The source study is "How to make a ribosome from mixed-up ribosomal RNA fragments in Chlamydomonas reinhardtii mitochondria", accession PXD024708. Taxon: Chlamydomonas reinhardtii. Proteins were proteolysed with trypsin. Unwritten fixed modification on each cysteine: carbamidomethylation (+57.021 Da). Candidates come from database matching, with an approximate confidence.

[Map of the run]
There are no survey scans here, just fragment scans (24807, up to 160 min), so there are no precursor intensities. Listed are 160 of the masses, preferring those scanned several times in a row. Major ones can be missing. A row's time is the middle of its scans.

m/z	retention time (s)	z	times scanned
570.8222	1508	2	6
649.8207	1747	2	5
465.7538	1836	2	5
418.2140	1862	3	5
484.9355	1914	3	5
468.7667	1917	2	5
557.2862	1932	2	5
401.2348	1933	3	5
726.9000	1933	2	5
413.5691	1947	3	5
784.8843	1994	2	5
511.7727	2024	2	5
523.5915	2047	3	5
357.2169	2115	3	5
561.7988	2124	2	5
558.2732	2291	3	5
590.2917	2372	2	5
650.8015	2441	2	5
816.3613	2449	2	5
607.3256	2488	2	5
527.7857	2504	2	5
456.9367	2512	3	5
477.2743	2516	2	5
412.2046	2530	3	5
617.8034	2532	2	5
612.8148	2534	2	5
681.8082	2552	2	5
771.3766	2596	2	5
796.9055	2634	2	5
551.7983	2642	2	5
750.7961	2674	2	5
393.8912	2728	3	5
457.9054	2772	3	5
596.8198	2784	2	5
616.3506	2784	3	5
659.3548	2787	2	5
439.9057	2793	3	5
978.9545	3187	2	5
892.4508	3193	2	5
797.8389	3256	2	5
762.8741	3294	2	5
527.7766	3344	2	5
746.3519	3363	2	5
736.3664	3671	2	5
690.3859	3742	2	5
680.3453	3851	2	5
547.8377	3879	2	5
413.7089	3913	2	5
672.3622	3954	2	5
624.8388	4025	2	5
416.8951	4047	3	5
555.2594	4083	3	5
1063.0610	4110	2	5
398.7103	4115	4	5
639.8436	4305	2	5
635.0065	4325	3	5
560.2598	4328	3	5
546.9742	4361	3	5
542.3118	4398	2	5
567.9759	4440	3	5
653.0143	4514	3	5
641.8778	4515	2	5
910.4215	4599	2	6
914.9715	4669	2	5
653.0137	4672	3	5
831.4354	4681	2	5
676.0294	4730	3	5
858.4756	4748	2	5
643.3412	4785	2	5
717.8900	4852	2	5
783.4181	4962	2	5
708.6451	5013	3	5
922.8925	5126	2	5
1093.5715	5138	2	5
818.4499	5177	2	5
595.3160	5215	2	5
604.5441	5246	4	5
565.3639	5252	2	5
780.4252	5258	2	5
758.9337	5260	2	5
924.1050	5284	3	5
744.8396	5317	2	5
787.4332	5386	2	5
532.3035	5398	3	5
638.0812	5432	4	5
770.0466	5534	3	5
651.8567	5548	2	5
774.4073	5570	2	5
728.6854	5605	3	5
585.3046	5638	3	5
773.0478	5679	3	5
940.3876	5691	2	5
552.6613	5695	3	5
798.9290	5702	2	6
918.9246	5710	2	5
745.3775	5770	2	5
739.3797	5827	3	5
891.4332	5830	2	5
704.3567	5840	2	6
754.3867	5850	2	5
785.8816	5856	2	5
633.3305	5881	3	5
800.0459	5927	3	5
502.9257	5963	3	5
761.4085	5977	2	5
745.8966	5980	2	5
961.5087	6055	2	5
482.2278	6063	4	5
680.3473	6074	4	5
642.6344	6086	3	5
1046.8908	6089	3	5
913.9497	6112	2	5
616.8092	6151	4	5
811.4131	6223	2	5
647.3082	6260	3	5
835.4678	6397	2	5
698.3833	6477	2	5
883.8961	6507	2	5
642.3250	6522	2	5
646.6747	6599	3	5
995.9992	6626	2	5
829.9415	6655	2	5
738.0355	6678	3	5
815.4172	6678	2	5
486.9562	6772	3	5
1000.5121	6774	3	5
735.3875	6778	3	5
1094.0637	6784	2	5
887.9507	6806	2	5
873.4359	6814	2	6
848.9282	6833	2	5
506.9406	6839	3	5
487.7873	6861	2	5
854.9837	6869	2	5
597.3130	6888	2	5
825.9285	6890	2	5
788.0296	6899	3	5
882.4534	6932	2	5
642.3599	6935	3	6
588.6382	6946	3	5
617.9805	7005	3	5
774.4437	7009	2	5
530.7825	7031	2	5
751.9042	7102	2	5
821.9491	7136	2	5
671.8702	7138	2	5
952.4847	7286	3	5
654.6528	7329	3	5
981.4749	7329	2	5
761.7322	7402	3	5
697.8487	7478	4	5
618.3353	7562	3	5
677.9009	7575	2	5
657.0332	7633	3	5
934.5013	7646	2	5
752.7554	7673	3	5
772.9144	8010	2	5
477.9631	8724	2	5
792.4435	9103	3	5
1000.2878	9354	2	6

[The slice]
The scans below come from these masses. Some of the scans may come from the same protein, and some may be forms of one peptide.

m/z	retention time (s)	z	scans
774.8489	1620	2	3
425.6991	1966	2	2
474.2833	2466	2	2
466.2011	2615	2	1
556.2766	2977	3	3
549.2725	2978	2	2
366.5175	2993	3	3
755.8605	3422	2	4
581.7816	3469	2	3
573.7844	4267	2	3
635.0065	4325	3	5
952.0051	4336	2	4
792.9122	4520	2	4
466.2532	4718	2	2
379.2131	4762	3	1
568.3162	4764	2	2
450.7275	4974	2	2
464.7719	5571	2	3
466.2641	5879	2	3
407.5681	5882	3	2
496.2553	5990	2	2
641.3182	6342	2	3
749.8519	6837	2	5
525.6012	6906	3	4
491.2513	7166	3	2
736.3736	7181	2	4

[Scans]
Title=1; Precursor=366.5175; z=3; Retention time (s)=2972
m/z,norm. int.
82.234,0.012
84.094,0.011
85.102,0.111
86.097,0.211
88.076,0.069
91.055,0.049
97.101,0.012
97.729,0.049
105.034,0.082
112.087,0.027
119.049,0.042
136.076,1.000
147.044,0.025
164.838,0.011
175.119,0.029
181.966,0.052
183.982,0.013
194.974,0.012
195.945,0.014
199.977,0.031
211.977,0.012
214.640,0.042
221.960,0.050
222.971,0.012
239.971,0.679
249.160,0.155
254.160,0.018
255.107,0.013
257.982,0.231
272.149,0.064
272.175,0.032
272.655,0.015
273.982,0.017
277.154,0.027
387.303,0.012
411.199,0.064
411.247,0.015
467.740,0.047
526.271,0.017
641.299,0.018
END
Interpreted peaks:
ion	m/z
y1 +R	175.119
y3^2 +RP	214.640
y6^2 +YDD	411.199
y7^2 +L	467.740
b2 +YL	277.154
y2-H2O	254.160
y3-NH3	411.247
y4-NH3	526.271
y5-NH3	641.299
a2	249.160
Imm-L/I	86.097
Imm-R-NH3	112.087
Imm-Y	136.076
Candidate sequences:
1) YLYDDRPR [99%]

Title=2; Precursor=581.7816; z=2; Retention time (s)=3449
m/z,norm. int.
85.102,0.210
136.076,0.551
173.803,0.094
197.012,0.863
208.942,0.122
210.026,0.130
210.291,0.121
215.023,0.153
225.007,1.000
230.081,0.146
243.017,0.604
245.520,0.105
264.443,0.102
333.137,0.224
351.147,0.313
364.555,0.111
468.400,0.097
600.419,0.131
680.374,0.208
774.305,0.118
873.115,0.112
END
Interpreted peaks:
ion	m/z
y5	680.374
b6	774.305
Imm-Y	136.076
Candidate sequences:
1) ATYM[Oxidation]YQTIR [90%]

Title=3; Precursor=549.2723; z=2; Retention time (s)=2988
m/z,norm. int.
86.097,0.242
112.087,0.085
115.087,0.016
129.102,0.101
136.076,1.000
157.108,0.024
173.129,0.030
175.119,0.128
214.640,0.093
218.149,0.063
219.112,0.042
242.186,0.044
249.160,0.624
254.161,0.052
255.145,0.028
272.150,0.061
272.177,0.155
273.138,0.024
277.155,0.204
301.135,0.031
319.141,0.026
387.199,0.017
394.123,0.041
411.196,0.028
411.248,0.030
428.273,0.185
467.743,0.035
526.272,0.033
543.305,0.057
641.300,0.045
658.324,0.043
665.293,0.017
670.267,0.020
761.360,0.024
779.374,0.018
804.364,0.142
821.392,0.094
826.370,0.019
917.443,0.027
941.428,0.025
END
The same neutral mass as scan 1, at another charge and at about the same time. The peaks in common include that scan's b2, y1, y6^2 and y7^2.
Interpreted peaks:
ion	m/z
y1 +R	175.119
y2 +P	272.177
y3 +R	428.273
y4 +D	543.305
y4^2	272.150
y5 +D	658.324
y6 +Y	821.392
y6^2	411.196
y7^2 +L	467.743
b2 +YL	277.155
b5 +YDD	670.267
b6 +R	826.370
y1-H2O	157.108
y2-H2O	254.161
y2-NH3	255.145
y3-NH3	411.248
y4-NH3	526.272
y5-NH3	641.300
y6-NH3	804.364
y7-NH3	917.443
a2	249.160
internal-YDD	394.123
Imm-L/I	86.097
Imm-R-NH3	112.087
Imm-Y	136.076
Candidate sequences:
1) YLYDDRPR [99%]

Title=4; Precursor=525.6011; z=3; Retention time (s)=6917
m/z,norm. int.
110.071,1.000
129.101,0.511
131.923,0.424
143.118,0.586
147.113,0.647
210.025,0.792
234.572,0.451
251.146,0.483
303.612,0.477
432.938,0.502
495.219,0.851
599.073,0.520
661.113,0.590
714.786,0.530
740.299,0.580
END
Interpreted peaks:
ion	m/z
y1 +K	147.113
b2 +HI	251.146
b4 +ED	495.219
b7 +MGG	740.299
y1-H2O	129.101
Imm-H	110.071
Candidate sequences:
1) HIEDMGGLDAYLIK [90%]

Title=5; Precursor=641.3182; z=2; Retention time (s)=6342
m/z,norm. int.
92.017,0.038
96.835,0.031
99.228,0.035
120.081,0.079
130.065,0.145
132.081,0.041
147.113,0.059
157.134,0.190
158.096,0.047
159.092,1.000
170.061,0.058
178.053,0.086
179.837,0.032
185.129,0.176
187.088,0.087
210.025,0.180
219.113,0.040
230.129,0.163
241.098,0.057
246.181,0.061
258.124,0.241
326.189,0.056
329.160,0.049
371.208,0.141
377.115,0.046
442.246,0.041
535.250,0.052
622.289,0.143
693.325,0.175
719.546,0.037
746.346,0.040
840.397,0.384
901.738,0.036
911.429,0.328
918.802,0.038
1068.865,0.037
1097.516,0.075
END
Interpreted peaks:
ion	m/z
y1 +K	147.113
y2 +V	246.181
y4 +CE	535.250
y5 +S	622.289
y6 +A	693.325
y7 +F	840.397
y8 +A	911.429
y9 +W	1097.516
b2 +LA	185.129
b3 +W	371.208
b4 +A	442.246
a2	157.134
internal-AF	219.113
internal-AW-CO	230.129
internal-AW	258.124
internal-AWA	329.160
internal-SCE	377.115
Imm-F	120.081
Imm-W	159.092
Candidate sequences:
1) LAWAFASCEVK [99%]

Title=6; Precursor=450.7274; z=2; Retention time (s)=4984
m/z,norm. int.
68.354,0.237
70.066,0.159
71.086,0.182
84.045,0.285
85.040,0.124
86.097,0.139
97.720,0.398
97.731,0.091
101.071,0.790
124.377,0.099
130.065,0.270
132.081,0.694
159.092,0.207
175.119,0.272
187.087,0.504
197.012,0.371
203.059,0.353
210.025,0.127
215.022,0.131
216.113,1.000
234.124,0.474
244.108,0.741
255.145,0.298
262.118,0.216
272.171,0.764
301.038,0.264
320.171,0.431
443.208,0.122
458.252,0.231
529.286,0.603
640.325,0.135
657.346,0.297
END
Interpreted peaks:
ion	m/z
y1 +R	175.119
y2 +P	272.171
y3 +W	458.252
y4 +A	529.286
y5 +Q	657.346
b2 +GW	244.108
b4 +QA	443.208
y2-NH3	255.145
y5-NH3	640.325
a2	216.113
Imm-P	70.066
Imm-Q-NH3	84.045
Imm-Q	101.071
Imm-W	159.092
Candidate sequences:
1) GWQAWPR [99%]

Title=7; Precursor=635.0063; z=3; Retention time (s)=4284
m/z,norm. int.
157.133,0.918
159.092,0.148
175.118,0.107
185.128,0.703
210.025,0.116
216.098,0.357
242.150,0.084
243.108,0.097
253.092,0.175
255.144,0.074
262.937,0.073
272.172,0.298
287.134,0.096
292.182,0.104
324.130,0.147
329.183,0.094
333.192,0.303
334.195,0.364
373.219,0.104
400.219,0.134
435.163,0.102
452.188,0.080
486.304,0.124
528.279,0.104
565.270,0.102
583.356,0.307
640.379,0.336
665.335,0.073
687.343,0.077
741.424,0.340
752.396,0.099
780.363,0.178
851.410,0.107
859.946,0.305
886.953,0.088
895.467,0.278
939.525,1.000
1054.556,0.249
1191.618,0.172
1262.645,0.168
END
Interpreted peaks:
ion	m/z
y1 +R	175.118
y2 +P	272.172
y3 +T	373.219
y4 +L	486.304
y5 +P	583.356
y5^2	292.182
y6 +G	640.379
y7 +T	741.424
y9 +PT	939.525
y10 +D	1054.556
y11 +H	1191.618
y12 +A	1262.645
y14^2 +LQ	752.396
y16^2 +SQ	859.946
y17^2 +A	895.467
b2 +IA	185.128
b4 +SQ	400.219
y2-NH3	255.144
y13-NH3^2	687.343
y17-NH3^2	886.953
a2	157.133
internal-SQ	216.098
internal-QL	242.150
internal-HD	253.092
internal-ASQ	287.134
internal-AHD	324.130
internal-SQL	329.183
internal-QAHD	452.188
Candidate sequences:
1) IASQLQAHDPTTGPLTPR [99%]

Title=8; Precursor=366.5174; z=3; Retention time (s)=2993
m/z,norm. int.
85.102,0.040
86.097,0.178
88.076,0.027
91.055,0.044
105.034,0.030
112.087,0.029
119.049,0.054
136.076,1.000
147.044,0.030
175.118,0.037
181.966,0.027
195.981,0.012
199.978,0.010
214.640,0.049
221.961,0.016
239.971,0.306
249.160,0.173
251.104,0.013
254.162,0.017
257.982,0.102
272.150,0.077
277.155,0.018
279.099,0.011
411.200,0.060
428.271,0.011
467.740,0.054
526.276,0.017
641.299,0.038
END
The same precursor as scan 1 and at about the same time. Recurring here: scan 1's b2, y1, y3^2, y6^2 and y7^2.
Interpreted peaks:
ion	m/z
y1 +R	175.118
y3 +RP	428.271
y3^2	214.640
y4^2 +D	272.150
y6^2 +YD	411.200
y7^2 +L	467.740
b2 +YL	277.155
y2-H2O	254.162
y4-NH3	526.276
y5-NH3	641.299
a2	249.160
internal-YD-CO	251.104
internal-YD	279.099
Imm-L/I	86.097
Imm-R-NH3	112.087
Imm-Y	136.076
Candidate sequences:
1) YLYDDRPR [99%]

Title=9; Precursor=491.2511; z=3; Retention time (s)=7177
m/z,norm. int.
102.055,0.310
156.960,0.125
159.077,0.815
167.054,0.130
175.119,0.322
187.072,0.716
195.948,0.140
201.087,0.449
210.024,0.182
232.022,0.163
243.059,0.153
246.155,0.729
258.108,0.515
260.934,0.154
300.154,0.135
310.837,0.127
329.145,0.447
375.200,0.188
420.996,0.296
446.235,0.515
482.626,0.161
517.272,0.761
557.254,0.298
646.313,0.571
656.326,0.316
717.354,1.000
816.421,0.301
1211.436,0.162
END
Interpreted peaks:
ion	m/z
y1 +R	175.119
y2 +A	246.155
y3 +E	375.200
y4 +A	446.235
y5 +A	517.272
y6 +E	646.313
y7 +A	717.354
y8 +V	816.421
b2 +DA	187.072
b3 +A	258.108
b4 +A	329.145
b6 +LD	557.254
b7 +V	656.326
a2	159.077
internal-AE	201.087
internal-ALD	300.154
Imm-E	102.055
Candidate sequences:
1) DAAALDVVAEAAEAR [99%]

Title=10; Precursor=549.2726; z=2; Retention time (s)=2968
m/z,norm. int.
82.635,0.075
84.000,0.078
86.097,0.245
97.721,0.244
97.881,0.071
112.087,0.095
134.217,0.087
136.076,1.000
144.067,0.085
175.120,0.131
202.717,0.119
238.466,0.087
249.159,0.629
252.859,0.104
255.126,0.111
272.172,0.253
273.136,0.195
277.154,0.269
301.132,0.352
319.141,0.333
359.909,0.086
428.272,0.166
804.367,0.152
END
The same neutral mass as scan 8, in a different charge state and at about the same time. Shared peaks include that scan's b2, y1 and y3.
Interpreted peaks:
ion	m/z
y1 +R	175.120
y2 +P	272.172
y3 +R	428.272
b2 +YL	277.154
y6-NH3	804.367
a2	249.159
Imm-L/I	86.097
Imm-R-NH3	112.087
Imm-Y	136.076
Candidate sequences:
1) YLYDDRPR [95%]

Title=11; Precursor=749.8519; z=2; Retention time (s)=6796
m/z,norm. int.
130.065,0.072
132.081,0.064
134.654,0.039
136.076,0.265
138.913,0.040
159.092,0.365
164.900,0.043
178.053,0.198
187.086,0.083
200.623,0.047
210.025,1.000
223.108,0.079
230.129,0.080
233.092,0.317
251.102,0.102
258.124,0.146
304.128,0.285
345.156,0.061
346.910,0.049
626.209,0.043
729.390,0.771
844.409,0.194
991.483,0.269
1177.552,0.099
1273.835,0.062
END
Interpreted peaks:
ion	m/z
y6	729.390
y7 +D	844.409
y8 +F	991.483
y9 +W	1177.552
b2 +YS	251.102
b2-H2O	233.092
b3-H2O	304.128
a2	223.108
internal-AW-CO	230.129
internal-AW	258.124
internal-SAW	345.156
Imm-Y	136.076
Imm-W	159.092
Candidate sequences:
1) YSAWFDPEQVTR [90%]

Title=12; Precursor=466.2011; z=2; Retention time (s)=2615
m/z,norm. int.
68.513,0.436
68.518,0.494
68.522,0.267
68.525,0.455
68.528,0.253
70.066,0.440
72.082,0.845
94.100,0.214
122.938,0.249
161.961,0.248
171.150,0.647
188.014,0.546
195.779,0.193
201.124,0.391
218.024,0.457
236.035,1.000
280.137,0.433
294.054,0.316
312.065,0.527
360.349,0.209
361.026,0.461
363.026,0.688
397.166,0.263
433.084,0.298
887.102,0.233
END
Interpreted peaks: no assignments
Candidate sequences: no confident match

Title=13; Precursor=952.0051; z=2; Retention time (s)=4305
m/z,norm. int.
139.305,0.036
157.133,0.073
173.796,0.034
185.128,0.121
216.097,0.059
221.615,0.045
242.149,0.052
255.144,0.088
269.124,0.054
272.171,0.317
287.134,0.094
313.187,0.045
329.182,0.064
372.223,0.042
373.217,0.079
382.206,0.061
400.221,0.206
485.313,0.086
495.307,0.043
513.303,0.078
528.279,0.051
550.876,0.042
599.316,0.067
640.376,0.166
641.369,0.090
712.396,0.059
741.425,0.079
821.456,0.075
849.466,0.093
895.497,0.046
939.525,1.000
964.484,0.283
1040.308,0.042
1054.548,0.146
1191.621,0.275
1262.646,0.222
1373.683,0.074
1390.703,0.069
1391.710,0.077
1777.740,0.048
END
Same neutral mass as scan 7, at another charge and at about the same time. Recurring here: scan 7's y2, y3, y6, y7, y9, y10, y11 and y12.
Interpreted peaks:
ion	m/z
y2 +PR	272.171
y3 +T	373.217
y6 +GPL	640.376
y7 +T	741.425
y9 +PT	939.525
y10 +D	1054.548
y11 +H	1191.621
y12 +A	1262.646
y13 +Q	1390.703
b2 +IA	185.128
b4 +SQ	400.221
b5 +L	513.303
b6 +Q	641.369
b7 +A	712.396
b8 +H	849.466
b9 +D	964.484
y2-NH3	255.144
y13-NH3	1373.683
b4-H2O	382.206
a2	157.133
a4	372.223
a8	821.456
internal-SQ	216.097
internal-QL	242.149
internal-ASQ-H2O	269.124
internal-ASQ	287.134
internal-LQA	313.187
internal-SQL	329.182
y13+i	1391.710
Candidate sequences:
1) IASQLQAHDPTTGPLTPR [99%]

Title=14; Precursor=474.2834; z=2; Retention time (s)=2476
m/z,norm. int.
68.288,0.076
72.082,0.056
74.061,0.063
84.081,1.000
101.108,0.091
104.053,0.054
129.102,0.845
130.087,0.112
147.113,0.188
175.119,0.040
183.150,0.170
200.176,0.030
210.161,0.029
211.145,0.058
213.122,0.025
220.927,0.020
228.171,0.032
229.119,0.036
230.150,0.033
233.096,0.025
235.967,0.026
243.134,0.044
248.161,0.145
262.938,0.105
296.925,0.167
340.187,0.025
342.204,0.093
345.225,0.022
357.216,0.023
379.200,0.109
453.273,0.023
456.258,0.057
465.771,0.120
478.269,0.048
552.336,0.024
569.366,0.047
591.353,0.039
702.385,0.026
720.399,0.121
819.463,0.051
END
Interpreted peaks:
ion	m/z
y1 +K	147.113
y2 +T	248.161
y3 +M	379.200
y4 +V	478.269
y5 +L	591.353
y6 +E	720.399
y7 +V	819.463
b2 +KV	228.171
b3 +E	357.216
b5 +LV	569.366
y1-H2O	129.102
y1-NH3	130.087
y2-H2O	230.150
y6-H2O	702.385
b2-H2O	210.161
b2-NH3	211.145
b3-NH3	340.187
b4-NH3	453.273
b5-NH3	552.336
a1	101.108
a2	200.176
precursor-NH3^2	465.771
internal-VEL	342.204
Imm-V	72.082
Imm-T	74.061
Imm-K-NH3	84.081
Imm-M	104.053
Candidate sequences:
1) KVELVMTK [99%]

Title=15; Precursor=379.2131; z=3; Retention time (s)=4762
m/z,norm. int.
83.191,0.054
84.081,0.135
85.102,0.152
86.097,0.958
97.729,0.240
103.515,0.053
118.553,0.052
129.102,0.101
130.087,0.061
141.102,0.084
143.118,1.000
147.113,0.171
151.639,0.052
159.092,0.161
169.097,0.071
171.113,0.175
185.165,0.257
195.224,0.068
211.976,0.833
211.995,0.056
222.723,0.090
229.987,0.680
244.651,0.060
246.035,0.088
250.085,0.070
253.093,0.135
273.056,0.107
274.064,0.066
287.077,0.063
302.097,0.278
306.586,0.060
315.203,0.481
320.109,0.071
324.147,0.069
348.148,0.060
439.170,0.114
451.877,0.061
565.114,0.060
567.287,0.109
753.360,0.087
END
Interpreted peaks:
ion	m/z
y1 +K	147.113
y3 +PA	315.203
y5 +HD	567.287
y6 +W	753.360
b2 +GL	171.113
y1-H2O	129.102
y1-NH3	130.087
a2	143.118
internal-PA-CO	141.102
internal-PA	169.097
internal-HD	253.093
internal-WH	324.147
internal-WHD	439.170
Imm-K-NH3	84.081
Imm-L/I	86.097
Imm-W	159.092
Candidate sequences:
1) GLVLWHDPAK [98%]

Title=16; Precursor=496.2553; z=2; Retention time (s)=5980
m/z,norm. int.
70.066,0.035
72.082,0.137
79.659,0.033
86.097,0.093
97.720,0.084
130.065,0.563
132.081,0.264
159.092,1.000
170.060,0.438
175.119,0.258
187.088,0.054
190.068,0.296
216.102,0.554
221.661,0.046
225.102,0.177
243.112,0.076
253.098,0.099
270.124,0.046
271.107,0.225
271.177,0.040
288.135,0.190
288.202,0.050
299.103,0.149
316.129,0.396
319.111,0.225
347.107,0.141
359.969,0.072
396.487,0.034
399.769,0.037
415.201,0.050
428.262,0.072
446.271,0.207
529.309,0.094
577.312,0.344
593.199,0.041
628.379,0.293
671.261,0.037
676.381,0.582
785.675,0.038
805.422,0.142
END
Interpreted peaks:
ion	m/z
y1 +R	175.119
y2 +L	288.202
y4 +SA	446.271
y5 +M	577.312
y6 +V	676.381
y7 +E	805.422
b2 +WE	316.129
b3 +V	415.201
y2-NH3	271.177
y4-H2O	428.262
a2	288.135
Imm-V	72.082
Imm-L/I	86.097
Imm-W	159.092
Candidate sequences:
1) WEVMSALR [99%]

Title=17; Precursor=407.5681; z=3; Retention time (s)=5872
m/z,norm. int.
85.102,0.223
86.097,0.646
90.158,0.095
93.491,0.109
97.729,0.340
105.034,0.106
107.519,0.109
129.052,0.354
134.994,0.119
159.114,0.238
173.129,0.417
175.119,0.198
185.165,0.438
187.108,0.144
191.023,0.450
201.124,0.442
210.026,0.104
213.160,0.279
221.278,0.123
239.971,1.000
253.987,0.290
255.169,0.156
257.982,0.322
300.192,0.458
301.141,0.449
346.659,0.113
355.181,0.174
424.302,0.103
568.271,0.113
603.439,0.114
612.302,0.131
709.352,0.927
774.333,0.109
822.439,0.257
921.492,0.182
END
Interpreted peaks:
ion	m/z
y1 +R	175.119
y4 +NWH	612.302
y5 +P	709.352
y5^2	355.181
y6 +L	822.439
b2 +VS	187.108
b3 +L	300.192
a2	159.114
Imm-L/I	86.097
Candidate sequences:
1) VSLVLPNWHR [99%]

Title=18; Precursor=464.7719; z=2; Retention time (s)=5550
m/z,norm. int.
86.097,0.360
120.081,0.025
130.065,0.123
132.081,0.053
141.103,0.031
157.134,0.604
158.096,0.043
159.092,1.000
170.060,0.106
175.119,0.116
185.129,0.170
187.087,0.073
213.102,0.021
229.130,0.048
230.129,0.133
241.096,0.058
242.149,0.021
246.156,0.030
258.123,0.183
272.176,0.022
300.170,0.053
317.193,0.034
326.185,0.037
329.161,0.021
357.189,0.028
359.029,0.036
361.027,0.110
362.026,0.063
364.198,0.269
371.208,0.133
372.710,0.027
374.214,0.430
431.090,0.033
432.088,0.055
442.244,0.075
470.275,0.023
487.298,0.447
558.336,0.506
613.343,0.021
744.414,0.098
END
Interpreted peaks:
ion	m/z
y1 +R	175.119
y2 +A	246.156
y3 +A	317.193
y4 +G	374.214
y5 +L	487.298
y6 +A	558.336
y7 +W	744.414
y7^2	372.710
b2 +AL	185.129
b3 +W	371.208
b4 +A	442.244
y2-NH3	229.130
y3-NH3	300.170
y4-NH3	357.189
y5-NH3	470.275
y7-NH3^2	364.198
a2	157.134
internal-WA-CO	230.129
internal-ALG	242.149
internal-WA	258.123
Imm-L/I	86.097
Imm-W	159.092
Candidate sequences:
1) ALWALGAAR [99%]

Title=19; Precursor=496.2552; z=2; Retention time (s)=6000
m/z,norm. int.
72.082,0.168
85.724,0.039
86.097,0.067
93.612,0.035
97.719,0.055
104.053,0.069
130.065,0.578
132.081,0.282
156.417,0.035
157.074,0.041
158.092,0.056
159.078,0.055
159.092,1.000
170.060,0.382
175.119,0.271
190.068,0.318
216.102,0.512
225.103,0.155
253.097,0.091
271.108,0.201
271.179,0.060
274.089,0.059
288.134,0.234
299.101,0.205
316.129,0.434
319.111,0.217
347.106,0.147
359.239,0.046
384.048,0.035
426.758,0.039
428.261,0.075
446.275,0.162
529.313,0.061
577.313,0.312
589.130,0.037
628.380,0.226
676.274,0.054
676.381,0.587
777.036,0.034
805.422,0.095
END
The same precursor as scan 16 and at about the same time. Recurring here: that scan's b2, y1, y4, y5, y6 and y7.
Interpreted peaks:
ion	m/z
y1 +R	175.119
y3 +AL	359.239
y4 +S	446.275
y5 +M	577.313
y6 +V	676.381
y7 +E	805.422
b2 +WE	316.129
y1-NH3	158.092
y2-NH3	271.179
y4-H2O	428.261
a2	288.134
internal-SA	159.078
Imm-V	72.082
Imm-L/I	86.097
Imm-M	104.053
Imm-W	159.092
Candidate sequences:
1) WEVMSALR [99%]

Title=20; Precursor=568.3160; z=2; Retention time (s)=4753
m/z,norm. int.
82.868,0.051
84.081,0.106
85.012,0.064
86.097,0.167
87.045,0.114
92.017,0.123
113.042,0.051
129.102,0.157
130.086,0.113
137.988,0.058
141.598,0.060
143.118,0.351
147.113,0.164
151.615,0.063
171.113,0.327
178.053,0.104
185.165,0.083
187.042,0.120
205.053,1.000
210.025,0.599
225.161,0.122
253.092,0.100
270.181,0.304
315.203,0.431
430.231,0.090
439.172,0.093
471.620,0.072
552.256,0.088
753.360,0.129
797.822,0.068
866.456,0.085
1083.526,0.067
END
The same neutral mass as scan 15, in a different charge state and at about the same time. The peaks in common include scan 15's b2, y1 and y3.
Interpreted peaks:
ion	m/z
y1 +K	147.113
y3 +PA	315.203
y4 +D	430.231
y7 +LWH	866.456
b2 +GL	171.113
b3 +V	270.181
y1-H2O	129.102
y1-NH3	130.086
a2	143.118
internal-WHD	439.172
internal-LWHD	552.256
Imm-K-NH3	84.081
Imm-L/I	86.097
Candidate sequences:
1) GLVLWHDPAK [99%]

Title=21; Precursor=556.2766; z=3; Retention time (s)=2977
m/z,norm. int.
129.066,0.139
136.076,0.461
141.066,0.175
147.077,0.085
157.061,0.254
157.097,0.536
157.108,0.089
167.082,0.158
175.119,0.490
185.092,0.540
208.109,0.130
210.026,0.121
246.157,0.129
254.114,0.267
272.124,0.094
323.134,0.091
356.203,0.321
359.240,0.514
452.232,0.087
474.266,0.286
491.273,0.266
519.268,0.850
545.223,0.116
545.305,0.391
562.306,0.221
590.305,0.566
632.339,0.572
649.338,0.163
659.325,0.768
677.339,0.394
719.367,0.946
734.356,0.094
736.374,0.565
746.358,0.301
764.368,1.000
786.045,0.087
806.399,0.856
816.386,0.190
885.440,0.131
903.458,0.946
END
Interpreted peaks:
ion	m/z
y1 +R	175.119
y2 +A	246.157
y3 +L	359.240
y4 +D	474.266
y5 +A	545.305
y6 +S	632.339
y7 +S	719.367
y8 +S	806.399
y9 +P	903.458
y9^2	452.232
b4	356.203
b5 +Y	519.268
b6 +A	590.305
b7 +S	677.339
b8 +S	764.368
y1-H2O	157.108
y9-H2O	885.440
b7-H2O	659.325
b8-H2O	746.358
a5	491.273
a7	649.338
a8	736.374
internal-GA	129.066
internal-SP-CO	157.097
internal-SP-H2O	167.082
internal-SP	185.092
internal-SSP-H2O	254.114
internal-SSP	272.124
internal-PSSSAD	545.223
Imm-Y	136.076
Candidate sequences:
1) RGAAYASSPSSSADLAR [99%]

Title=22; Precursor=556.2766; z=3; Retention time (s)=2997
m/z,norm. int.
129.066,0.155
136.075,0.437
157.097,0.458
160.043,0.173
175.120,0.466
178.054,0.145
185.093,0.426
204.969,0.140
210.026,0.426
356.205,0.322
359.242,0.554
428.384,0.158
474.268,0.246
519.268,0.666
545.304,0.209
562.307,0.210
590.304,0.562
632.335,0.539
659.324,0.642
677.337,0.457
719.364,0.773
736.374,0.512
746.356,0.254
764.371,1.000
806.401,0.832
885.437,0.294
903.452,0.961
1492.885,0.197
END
The same precursor as scan 21 and at about the same time. The peaks in common include that scan's y1, y3, y4, y5, y6, y7, y8 and y9.
Interpreted peaks:
ion	m/z
y1 +R	175.120
y3 +LA	359.242
y4 +D	474.268
y5 +A	545.304
y6 +S	632.335
y7 +S	719.364
y8 +S	806.401
y9 +P	903.452
b4	356.205
b5 +Y	519.268
b6 +A	590.304
b7 +S	677.337
b8 +S	764.371
y9-H2O	885.437
b7-H2O	659.324
b8-H2O	746.356
a6	562.307
a8	736.374
internal-GA	129.066
internal-SP-CO	157.097
internal-SP	185.093
Imm-Y	136.075
Candidate sequences:
1) RGAAYASSPSSSADLAR [99%]

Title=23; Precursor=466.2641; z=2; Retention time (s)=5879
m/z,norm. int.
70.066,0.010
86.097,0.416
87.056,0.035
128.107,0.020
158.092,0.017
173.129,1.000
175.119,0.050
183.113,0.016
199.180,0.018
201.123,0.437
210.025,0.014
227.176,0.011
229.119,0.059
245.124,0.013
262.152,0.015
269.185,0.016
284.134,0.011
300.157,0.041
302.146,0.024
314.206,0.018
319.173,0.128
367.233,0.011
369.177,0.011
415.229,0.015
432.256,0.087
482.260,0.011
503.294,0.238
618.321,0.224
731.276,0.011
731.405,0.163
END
Interpreted peaks:
ion	m/z
y1 +R	175.119
y2 +S	262.152
y3 +G	319.173
y4 +L	432.256
y5 +A	503.294
y6 +D	618.321
y7 +L	731.405
b2 +SL	201.123
b3 +L	314.206
y1-NH3	158.092
y2-NH3	245.124
y3-NH3	302.146
y4-NH3	415.229
b2-H2O	183.113
b5-H2O	482.260
a2	173.129
internal-LL-CO	199.180
internal-LL	227.176
internal-LD	229.119
internal-LDA	300.157
Imm-L/I	86.097
Candidate sequences:
1) SLLDALGSR [99%]

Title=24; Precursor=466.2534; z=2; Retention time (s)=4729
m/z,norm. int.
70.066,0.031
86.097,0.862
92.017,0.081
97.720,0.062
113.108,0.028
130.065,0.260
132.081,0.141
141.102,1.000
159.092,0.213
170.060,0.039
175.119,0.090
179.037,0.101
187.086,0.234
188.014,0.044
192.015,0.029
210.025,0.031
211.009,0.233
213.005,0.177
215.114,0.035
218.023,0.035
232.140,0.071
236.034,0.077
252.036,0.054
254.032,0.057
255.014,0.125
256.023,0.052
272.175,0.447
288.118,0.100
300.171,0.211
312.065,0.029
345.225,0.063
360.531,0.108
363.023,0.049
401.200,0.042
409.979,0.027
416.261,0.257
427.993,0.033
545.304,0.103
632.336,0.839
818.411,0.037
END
Interpreted peaks:
ion	m/z
y1 +R	175.119
y2 +G	232.140
y3 +L	345.225
y4 +A	416.261
y5 +E	545.304
y6 +S	632.336
y7 +W	818.411
b2 +LW	300.171
y2-NH3	215.114
y7-NH3^2	401.200
a2	272.175
internal-SEA	288.118
Imm-L/I	86.097
Imm-W	159.092
Candidate sequences:
1) LWSEALGR [99%]

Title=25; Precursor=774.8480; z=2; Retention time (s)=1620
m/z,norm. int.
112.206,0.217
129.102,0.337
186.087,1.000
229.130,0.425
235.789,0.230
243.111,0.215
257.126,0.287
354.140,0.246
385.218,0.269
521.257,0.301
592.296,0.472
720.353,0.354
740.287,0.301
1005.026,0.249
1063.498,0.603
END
Interpreted peaks:
ion	m/z
y5	521.257
y6 +A	592.296
y8 +GA	720.353
y13	1063.498
b3 +GGA	186.087
b4 +A	257.126
b11-H2O	740.287
a4	229.130
Candidate sequences:
1) GGAAGGDGSGAAGAAGKEST [90%]

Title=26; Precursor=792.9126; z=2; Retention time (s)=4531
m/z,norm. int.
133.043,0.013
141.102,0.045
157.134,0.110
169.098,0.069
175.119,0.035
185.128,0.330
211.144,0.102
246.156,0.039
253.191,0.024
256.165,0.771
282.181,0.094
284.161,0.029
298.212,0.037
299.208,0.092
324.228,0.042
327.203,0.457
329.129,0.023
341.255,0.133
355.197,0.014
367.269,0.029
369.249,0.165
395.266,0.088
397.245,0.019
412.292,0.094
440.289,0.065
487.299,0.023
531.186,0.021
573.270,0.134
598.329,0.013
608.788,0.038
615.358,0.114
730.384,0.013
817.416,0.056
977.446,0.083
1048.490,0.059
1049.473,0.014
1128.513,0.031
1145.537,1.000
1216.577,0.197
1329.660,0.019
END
Interpreted peaks:
ion	m/z
y1 +R	175.119
y2 +A	246.156
y4 +QL	487.299
y5 +Q	615.358
y6 +D	730.384
y7 +S	817.416
y8 +C	977.446
y9 +A	1048.490
y10 +P	1145.537
y10^2	573.270
y11 +A	1216.577
y11^2	608.788
y12 +L	1329.660
b2 +LA	185.128
b3 +A	256.165
b4 +L	369.249
b5 +A	440.289
y5-NH3	598.329
y10-NH3	1128.513
a2	157.134
a4	341.255
a5	412.292
internal-AP-CO	141.102
internal-AP	169.098
internal-LAP	282.181
internal-AALA	327.203
internal-PAC	329.129
internal-PACSD	531.186
Imm-C(cam)	133.043
Candidate sequences:
1) LAALAPACSDQQLAR [99%]

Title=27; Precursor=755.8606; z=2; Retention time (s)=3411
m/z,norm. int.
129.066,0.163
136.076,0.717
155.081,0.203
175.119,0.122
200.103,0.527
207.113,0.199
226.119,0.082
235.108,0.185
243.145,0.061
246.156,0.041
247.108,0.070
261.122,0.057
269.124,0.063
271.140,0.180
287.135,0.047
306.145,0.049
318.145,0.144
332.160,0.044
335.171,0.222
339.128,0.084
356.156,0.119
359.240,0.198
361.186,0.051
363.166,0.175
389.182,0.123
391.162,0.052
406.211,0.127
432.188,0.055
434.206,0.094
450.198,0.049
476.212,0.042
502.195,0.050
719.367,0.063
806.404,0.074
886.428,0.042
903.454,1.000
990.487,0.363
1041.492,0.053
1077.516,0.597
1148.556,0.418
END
Relative to scan 21, the neutral mass is about 156.10 Da lighter. The peaks in common include that scan's y1, y2, y3, y7, y8 and y9. Moved by the same mass: scan 21's b4 to 200.103 (b3 here), b5 to 363.166 (b4 here), b6 to 434.206 (b5 here).
Interpreted peaks:
ion	m/z
y1 +R	175.119
y2 +A	246.156
y3 +L	359.240
y7	719.367
y8 +S	806.404
y9 +P	903.454
y10 +S	990.487
y11 +S	1077.516
y12 +A	1148.556
b2 +GA	129.066
b3 +A	200.103
b4 +Y	363.166
b5 +A	434.206
y9-NH3	886.428
a4	335.171
a5	406.211
internal-AY-CO	207.113
internal-AY	235.108
internal-AAY	306.145
Imm-Y	136.076
Candidate sequences:
1) GAAYASSPSSSADLAR [99%]

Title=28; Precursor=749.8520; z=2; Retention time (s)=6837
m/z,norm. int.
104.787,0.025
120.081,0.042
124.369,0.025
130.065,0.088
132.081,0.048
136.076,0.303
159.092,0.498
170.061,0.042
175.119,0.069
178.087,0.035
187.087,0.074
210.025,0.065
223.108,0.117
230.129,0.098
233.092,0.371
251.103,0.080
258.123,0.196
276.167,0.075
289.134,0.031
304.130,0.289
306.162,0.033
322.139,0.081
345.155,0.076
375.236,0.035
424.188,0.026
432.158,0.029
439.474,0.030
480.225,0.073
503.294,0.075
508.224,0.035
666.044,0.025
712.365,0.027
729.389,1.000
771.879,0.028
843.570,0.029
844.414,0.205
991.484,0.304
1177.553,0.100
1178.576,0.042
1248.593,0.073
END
The same precursor as scan 11. Shared peaks include that scan's b2, y6, y7, y8 and y9.
Interpreted peaks:
ion	m/z
y1 +R	175.119
y2 +T	276.167
y3 +V	375.236
y4 +Q	503.294
y6 +PE	729.389
y7 +D	844.414
y8 +F	991.484
y9 +W	1177.553
y10 +A	1248.593
b2 +YS	251.103
b3 +A	322.139
b4 +W	508.224
y6-NH3	712.365
b2-H2O	233.092
b3-H2O	304.130
a2	223.108
a4	480.225
internal-AW-CO	230.129
internal-AW	258.123
internal-SAW	345.155
Imm-F	120.081
Imm-Y	136.076
Imm-W	159.092
Candidate sequences:
1) YSAWFDPEQVTR [99%]

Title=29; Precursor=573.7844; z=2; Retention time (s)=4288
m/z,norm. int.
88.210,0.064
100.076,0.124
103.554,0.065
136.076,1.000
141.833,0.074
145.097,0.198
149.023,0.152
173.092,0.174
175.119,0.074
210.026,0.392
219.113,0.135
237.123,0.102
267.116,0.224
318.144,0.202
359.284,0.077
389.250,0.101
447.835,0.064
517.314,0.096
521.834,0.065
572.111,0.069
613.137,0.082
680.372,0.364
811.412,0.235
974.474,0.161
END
Interpreted peaks:
ion	m/z
y1 +R	175.119
y3 +TI	389.250
y4 +Q	517.314
y5 +Y	680.372
y6 +M	811.412
y7 +Y	974.474
b2 +AT	173.092
b3-H2O	318.144
a2	145.097
Imm-Y	136.076
Candidate sequences:
1) ATYMYQTIR [99%]

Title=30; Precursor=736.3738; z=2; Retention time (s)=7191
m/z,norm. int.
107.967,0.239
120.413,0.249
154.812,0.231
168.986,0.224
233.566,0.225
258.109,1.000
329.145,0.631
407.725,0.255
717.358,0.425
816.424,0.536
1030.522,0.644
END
Same neutral mass as scan 9, in a different charge state and at about the same time. Shared peaks include that scan's b3, b4, y7 and y8.
Interpreted peaks:
ion	m/z
y7	717.358
y8 +V	816.424
y10 +DV	1030.522
b3 +DAA	258.109
b4 +A	329.145
Candidate sequences:
1) DAAALDVVAEAAEAR [90%]

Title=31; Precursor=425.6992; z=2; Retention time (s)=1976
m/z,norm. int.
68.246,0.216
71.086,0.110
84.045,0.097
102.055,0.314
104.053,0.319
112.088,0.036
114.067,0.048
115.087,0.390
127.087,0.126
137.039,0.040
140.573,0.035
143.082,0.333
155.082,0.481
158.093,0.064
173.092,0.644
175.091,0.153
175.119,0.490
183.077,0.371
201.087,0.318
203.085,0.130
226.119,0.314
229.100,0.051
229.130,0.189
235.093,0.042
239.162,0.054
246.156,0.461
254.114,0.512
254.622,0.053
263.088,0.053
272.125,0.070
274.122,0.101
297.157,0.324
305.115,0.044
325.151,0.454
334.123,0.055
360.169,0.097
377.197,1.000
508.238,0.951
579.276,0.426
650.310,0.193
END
Interpreted peaks:
ion	m/z
y1 +R	175.119
y2 +A	246.156
y3 +M	377.197
y4 +M	508.238
y4^2	254.622
y5 +A	579.276
y6 +A	650.310
b2 +EA	201.087
b3 +A	272.125
y1-NH3	158.093
y2-NH3	229.130
y3-NH3	360.169
b2-H2O	183.077
b3-H2O	254.114
b4-H2O	325.151
a1	102.055
a2	173.092
internal-AA-CO	115.087
internal-AA	143.082
internal-AM-CO	175.091
internal-AM	203.085
internal-MM-CO	235.093
internal-MM	263.088
internal-AAM	274.122
internal-AMM	334.123
Imm-E-H2O	84.045
Imm-M	104.053
Imm-R-NH3	112.088
Candidate sequences:
1) EAAAMMAR [99%]

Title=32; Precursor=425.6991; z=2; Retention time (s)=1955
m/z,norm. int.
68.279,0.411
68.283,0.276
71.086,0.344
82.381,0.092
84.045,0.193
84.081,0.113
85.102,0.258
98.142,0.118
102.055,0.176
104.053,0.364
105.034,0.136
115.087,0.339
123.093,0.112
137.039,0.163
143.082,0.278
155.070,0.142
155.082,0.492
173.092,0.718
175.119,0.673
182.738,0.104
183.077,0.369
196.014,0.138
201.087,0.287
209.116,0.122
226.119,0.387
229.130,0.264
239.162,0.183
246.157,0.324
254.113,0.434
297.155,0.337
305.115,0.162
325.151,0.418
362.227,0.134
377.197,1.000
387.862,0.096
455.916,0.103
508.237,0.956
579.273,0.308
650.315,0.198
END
Same precursor as scan 31 and at about the same time. The peaks in common include scan 31's b2, y1, y2, y3, y4, y5 and y6.
Interpreted peaks:
ion	m/z
y1 +R	175.119
y2 +A	246.157
y3 +M	377.197
y4 +M	508.237
y5 +A	579.273
y6 +A	650.315
b2 +EA	201.087
y2-NH3	229.130
b2-H2O	183.077
b3-H2O	254.113
b4-H2O	325.151
a1	102.055
a2	173.092
internal-AA-CO	115.087
internal-AA	143.082
Imm-E-H2O	84.045
Imm-M	104.053
Candidate sequences:
1) EAAAMMAR [99%]

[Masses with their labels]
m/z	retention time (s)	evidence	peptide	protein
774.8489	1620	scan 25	GGAAGGDGSGAAGAAGKEST	Mitochondrial ribosomal protein L28 (A0A2K3D077)
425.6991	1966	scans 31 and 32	EAAAMMAR	Mitochondrial ribosomal protein L28 (A0A2K3D077)
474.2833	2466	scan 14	KVELVMTK	Mitochondrial ribosomal protein L28 (A0A2K3D077)
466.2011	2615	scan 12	unknown	-
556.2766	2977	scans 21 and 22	RGAAYASSPSSSADLAR	Uncharacterized protein (A0A2K3DVD3)
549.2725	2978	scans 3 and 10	YLYDDRPR	Uncharacterized protein (A0A2K3DVD3)
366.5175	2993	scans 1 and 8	YLYDDRPR	Uncharacterized protein (A0A2K3DVD3)
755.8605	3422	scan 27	GAAYASSPSSSADLAR	Uncharacterized protein (A0A2K3DVD3)
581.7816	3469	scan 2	ATYM[Oxidation]YQTIR	Uncharacterized protein (A0A2K3DVD3)
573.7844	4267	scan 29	ATYMYQTIR	Uncharacterized protein (A0A2K3DVD3)
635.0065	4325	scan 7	IASQLQAHDPTTGPLTPR	Uncharacterized protein (A0A2K3DVD3)
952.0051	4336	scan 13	IASQLQAHDPTTGPLTPR	Uncharacterized protein (A0A2K3DVD3)
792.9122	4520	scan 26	LAALAPACSDQQLAR	Uncharacterized protein (A0A2K3DVD3)
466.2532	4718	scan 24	LWSEALGR	Mitochondrial ribosomal protein L28 (A0A2K3D077)
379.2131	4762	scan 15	GLVLWHDPAK	EZY18
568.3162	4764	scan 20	GLVLWHDPAK	EZY18
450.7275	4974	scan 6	GWQAWPR	Uncharacterized protein (A0A2K3DVD3)
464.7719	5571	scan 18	ALWALGAAR	Uncharacterized protein (A0A2K3DVD3)
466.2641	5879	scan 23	SLLDALGSR	Uncharacterized protein (A0A2K3DVD3)
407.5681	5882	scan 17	VSLVLPNWHR	Mitochondrial ribosomal protein L28 (A0A2K3D077)
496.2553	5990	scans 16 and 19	WEVMSALR	Mitochondrial ribosomal protein L28 (A0A2K3D077)
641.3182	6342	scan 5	LAWAFASCEVK	Uncharacterized protein (A0A2K3DVD3)
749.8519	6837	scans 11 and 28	YSAWFDPEQVTR	Uncharacterized protein (A0A2K3DVD3)
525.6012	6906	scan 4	HIEDMGGLDAYLIK	Mitochondrial ribosomal protein L28 (A0A2K3D077)
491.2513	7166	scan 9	DAAALDVVAEAAEAR	Uncharacterized protein (A0A2K3DVD3)
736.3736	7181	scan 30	DAAALDVVAEAAEAR	Uncharacterized protein (A0A2K3DVD3)

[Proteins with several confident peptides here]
- Scans 1, 2, 3, 5, 6, 7, 8, 9, 10, 11, 13, 18, 21, 22, 23, 26, 27, 28, 29 and 30: 12 peptides of Uncharacterized protein (CHLRE_03g145867v5, A0A2K3DVD3). These scans cover residues 94-105, 123-172, 309-368 and 388-395 of its 876 residues.
- Scans 4, 14, 16, 17, 19, 24, 25, 31 and 32: 7 peptides of Mitochondrial ribosomal protein L28 (CHLRE_13g579150v5, A0A2K3D077). These scans cover residues 52-61, 64-79, 84-97, 113-120, 123-130 and 134-153 of its 153 residues.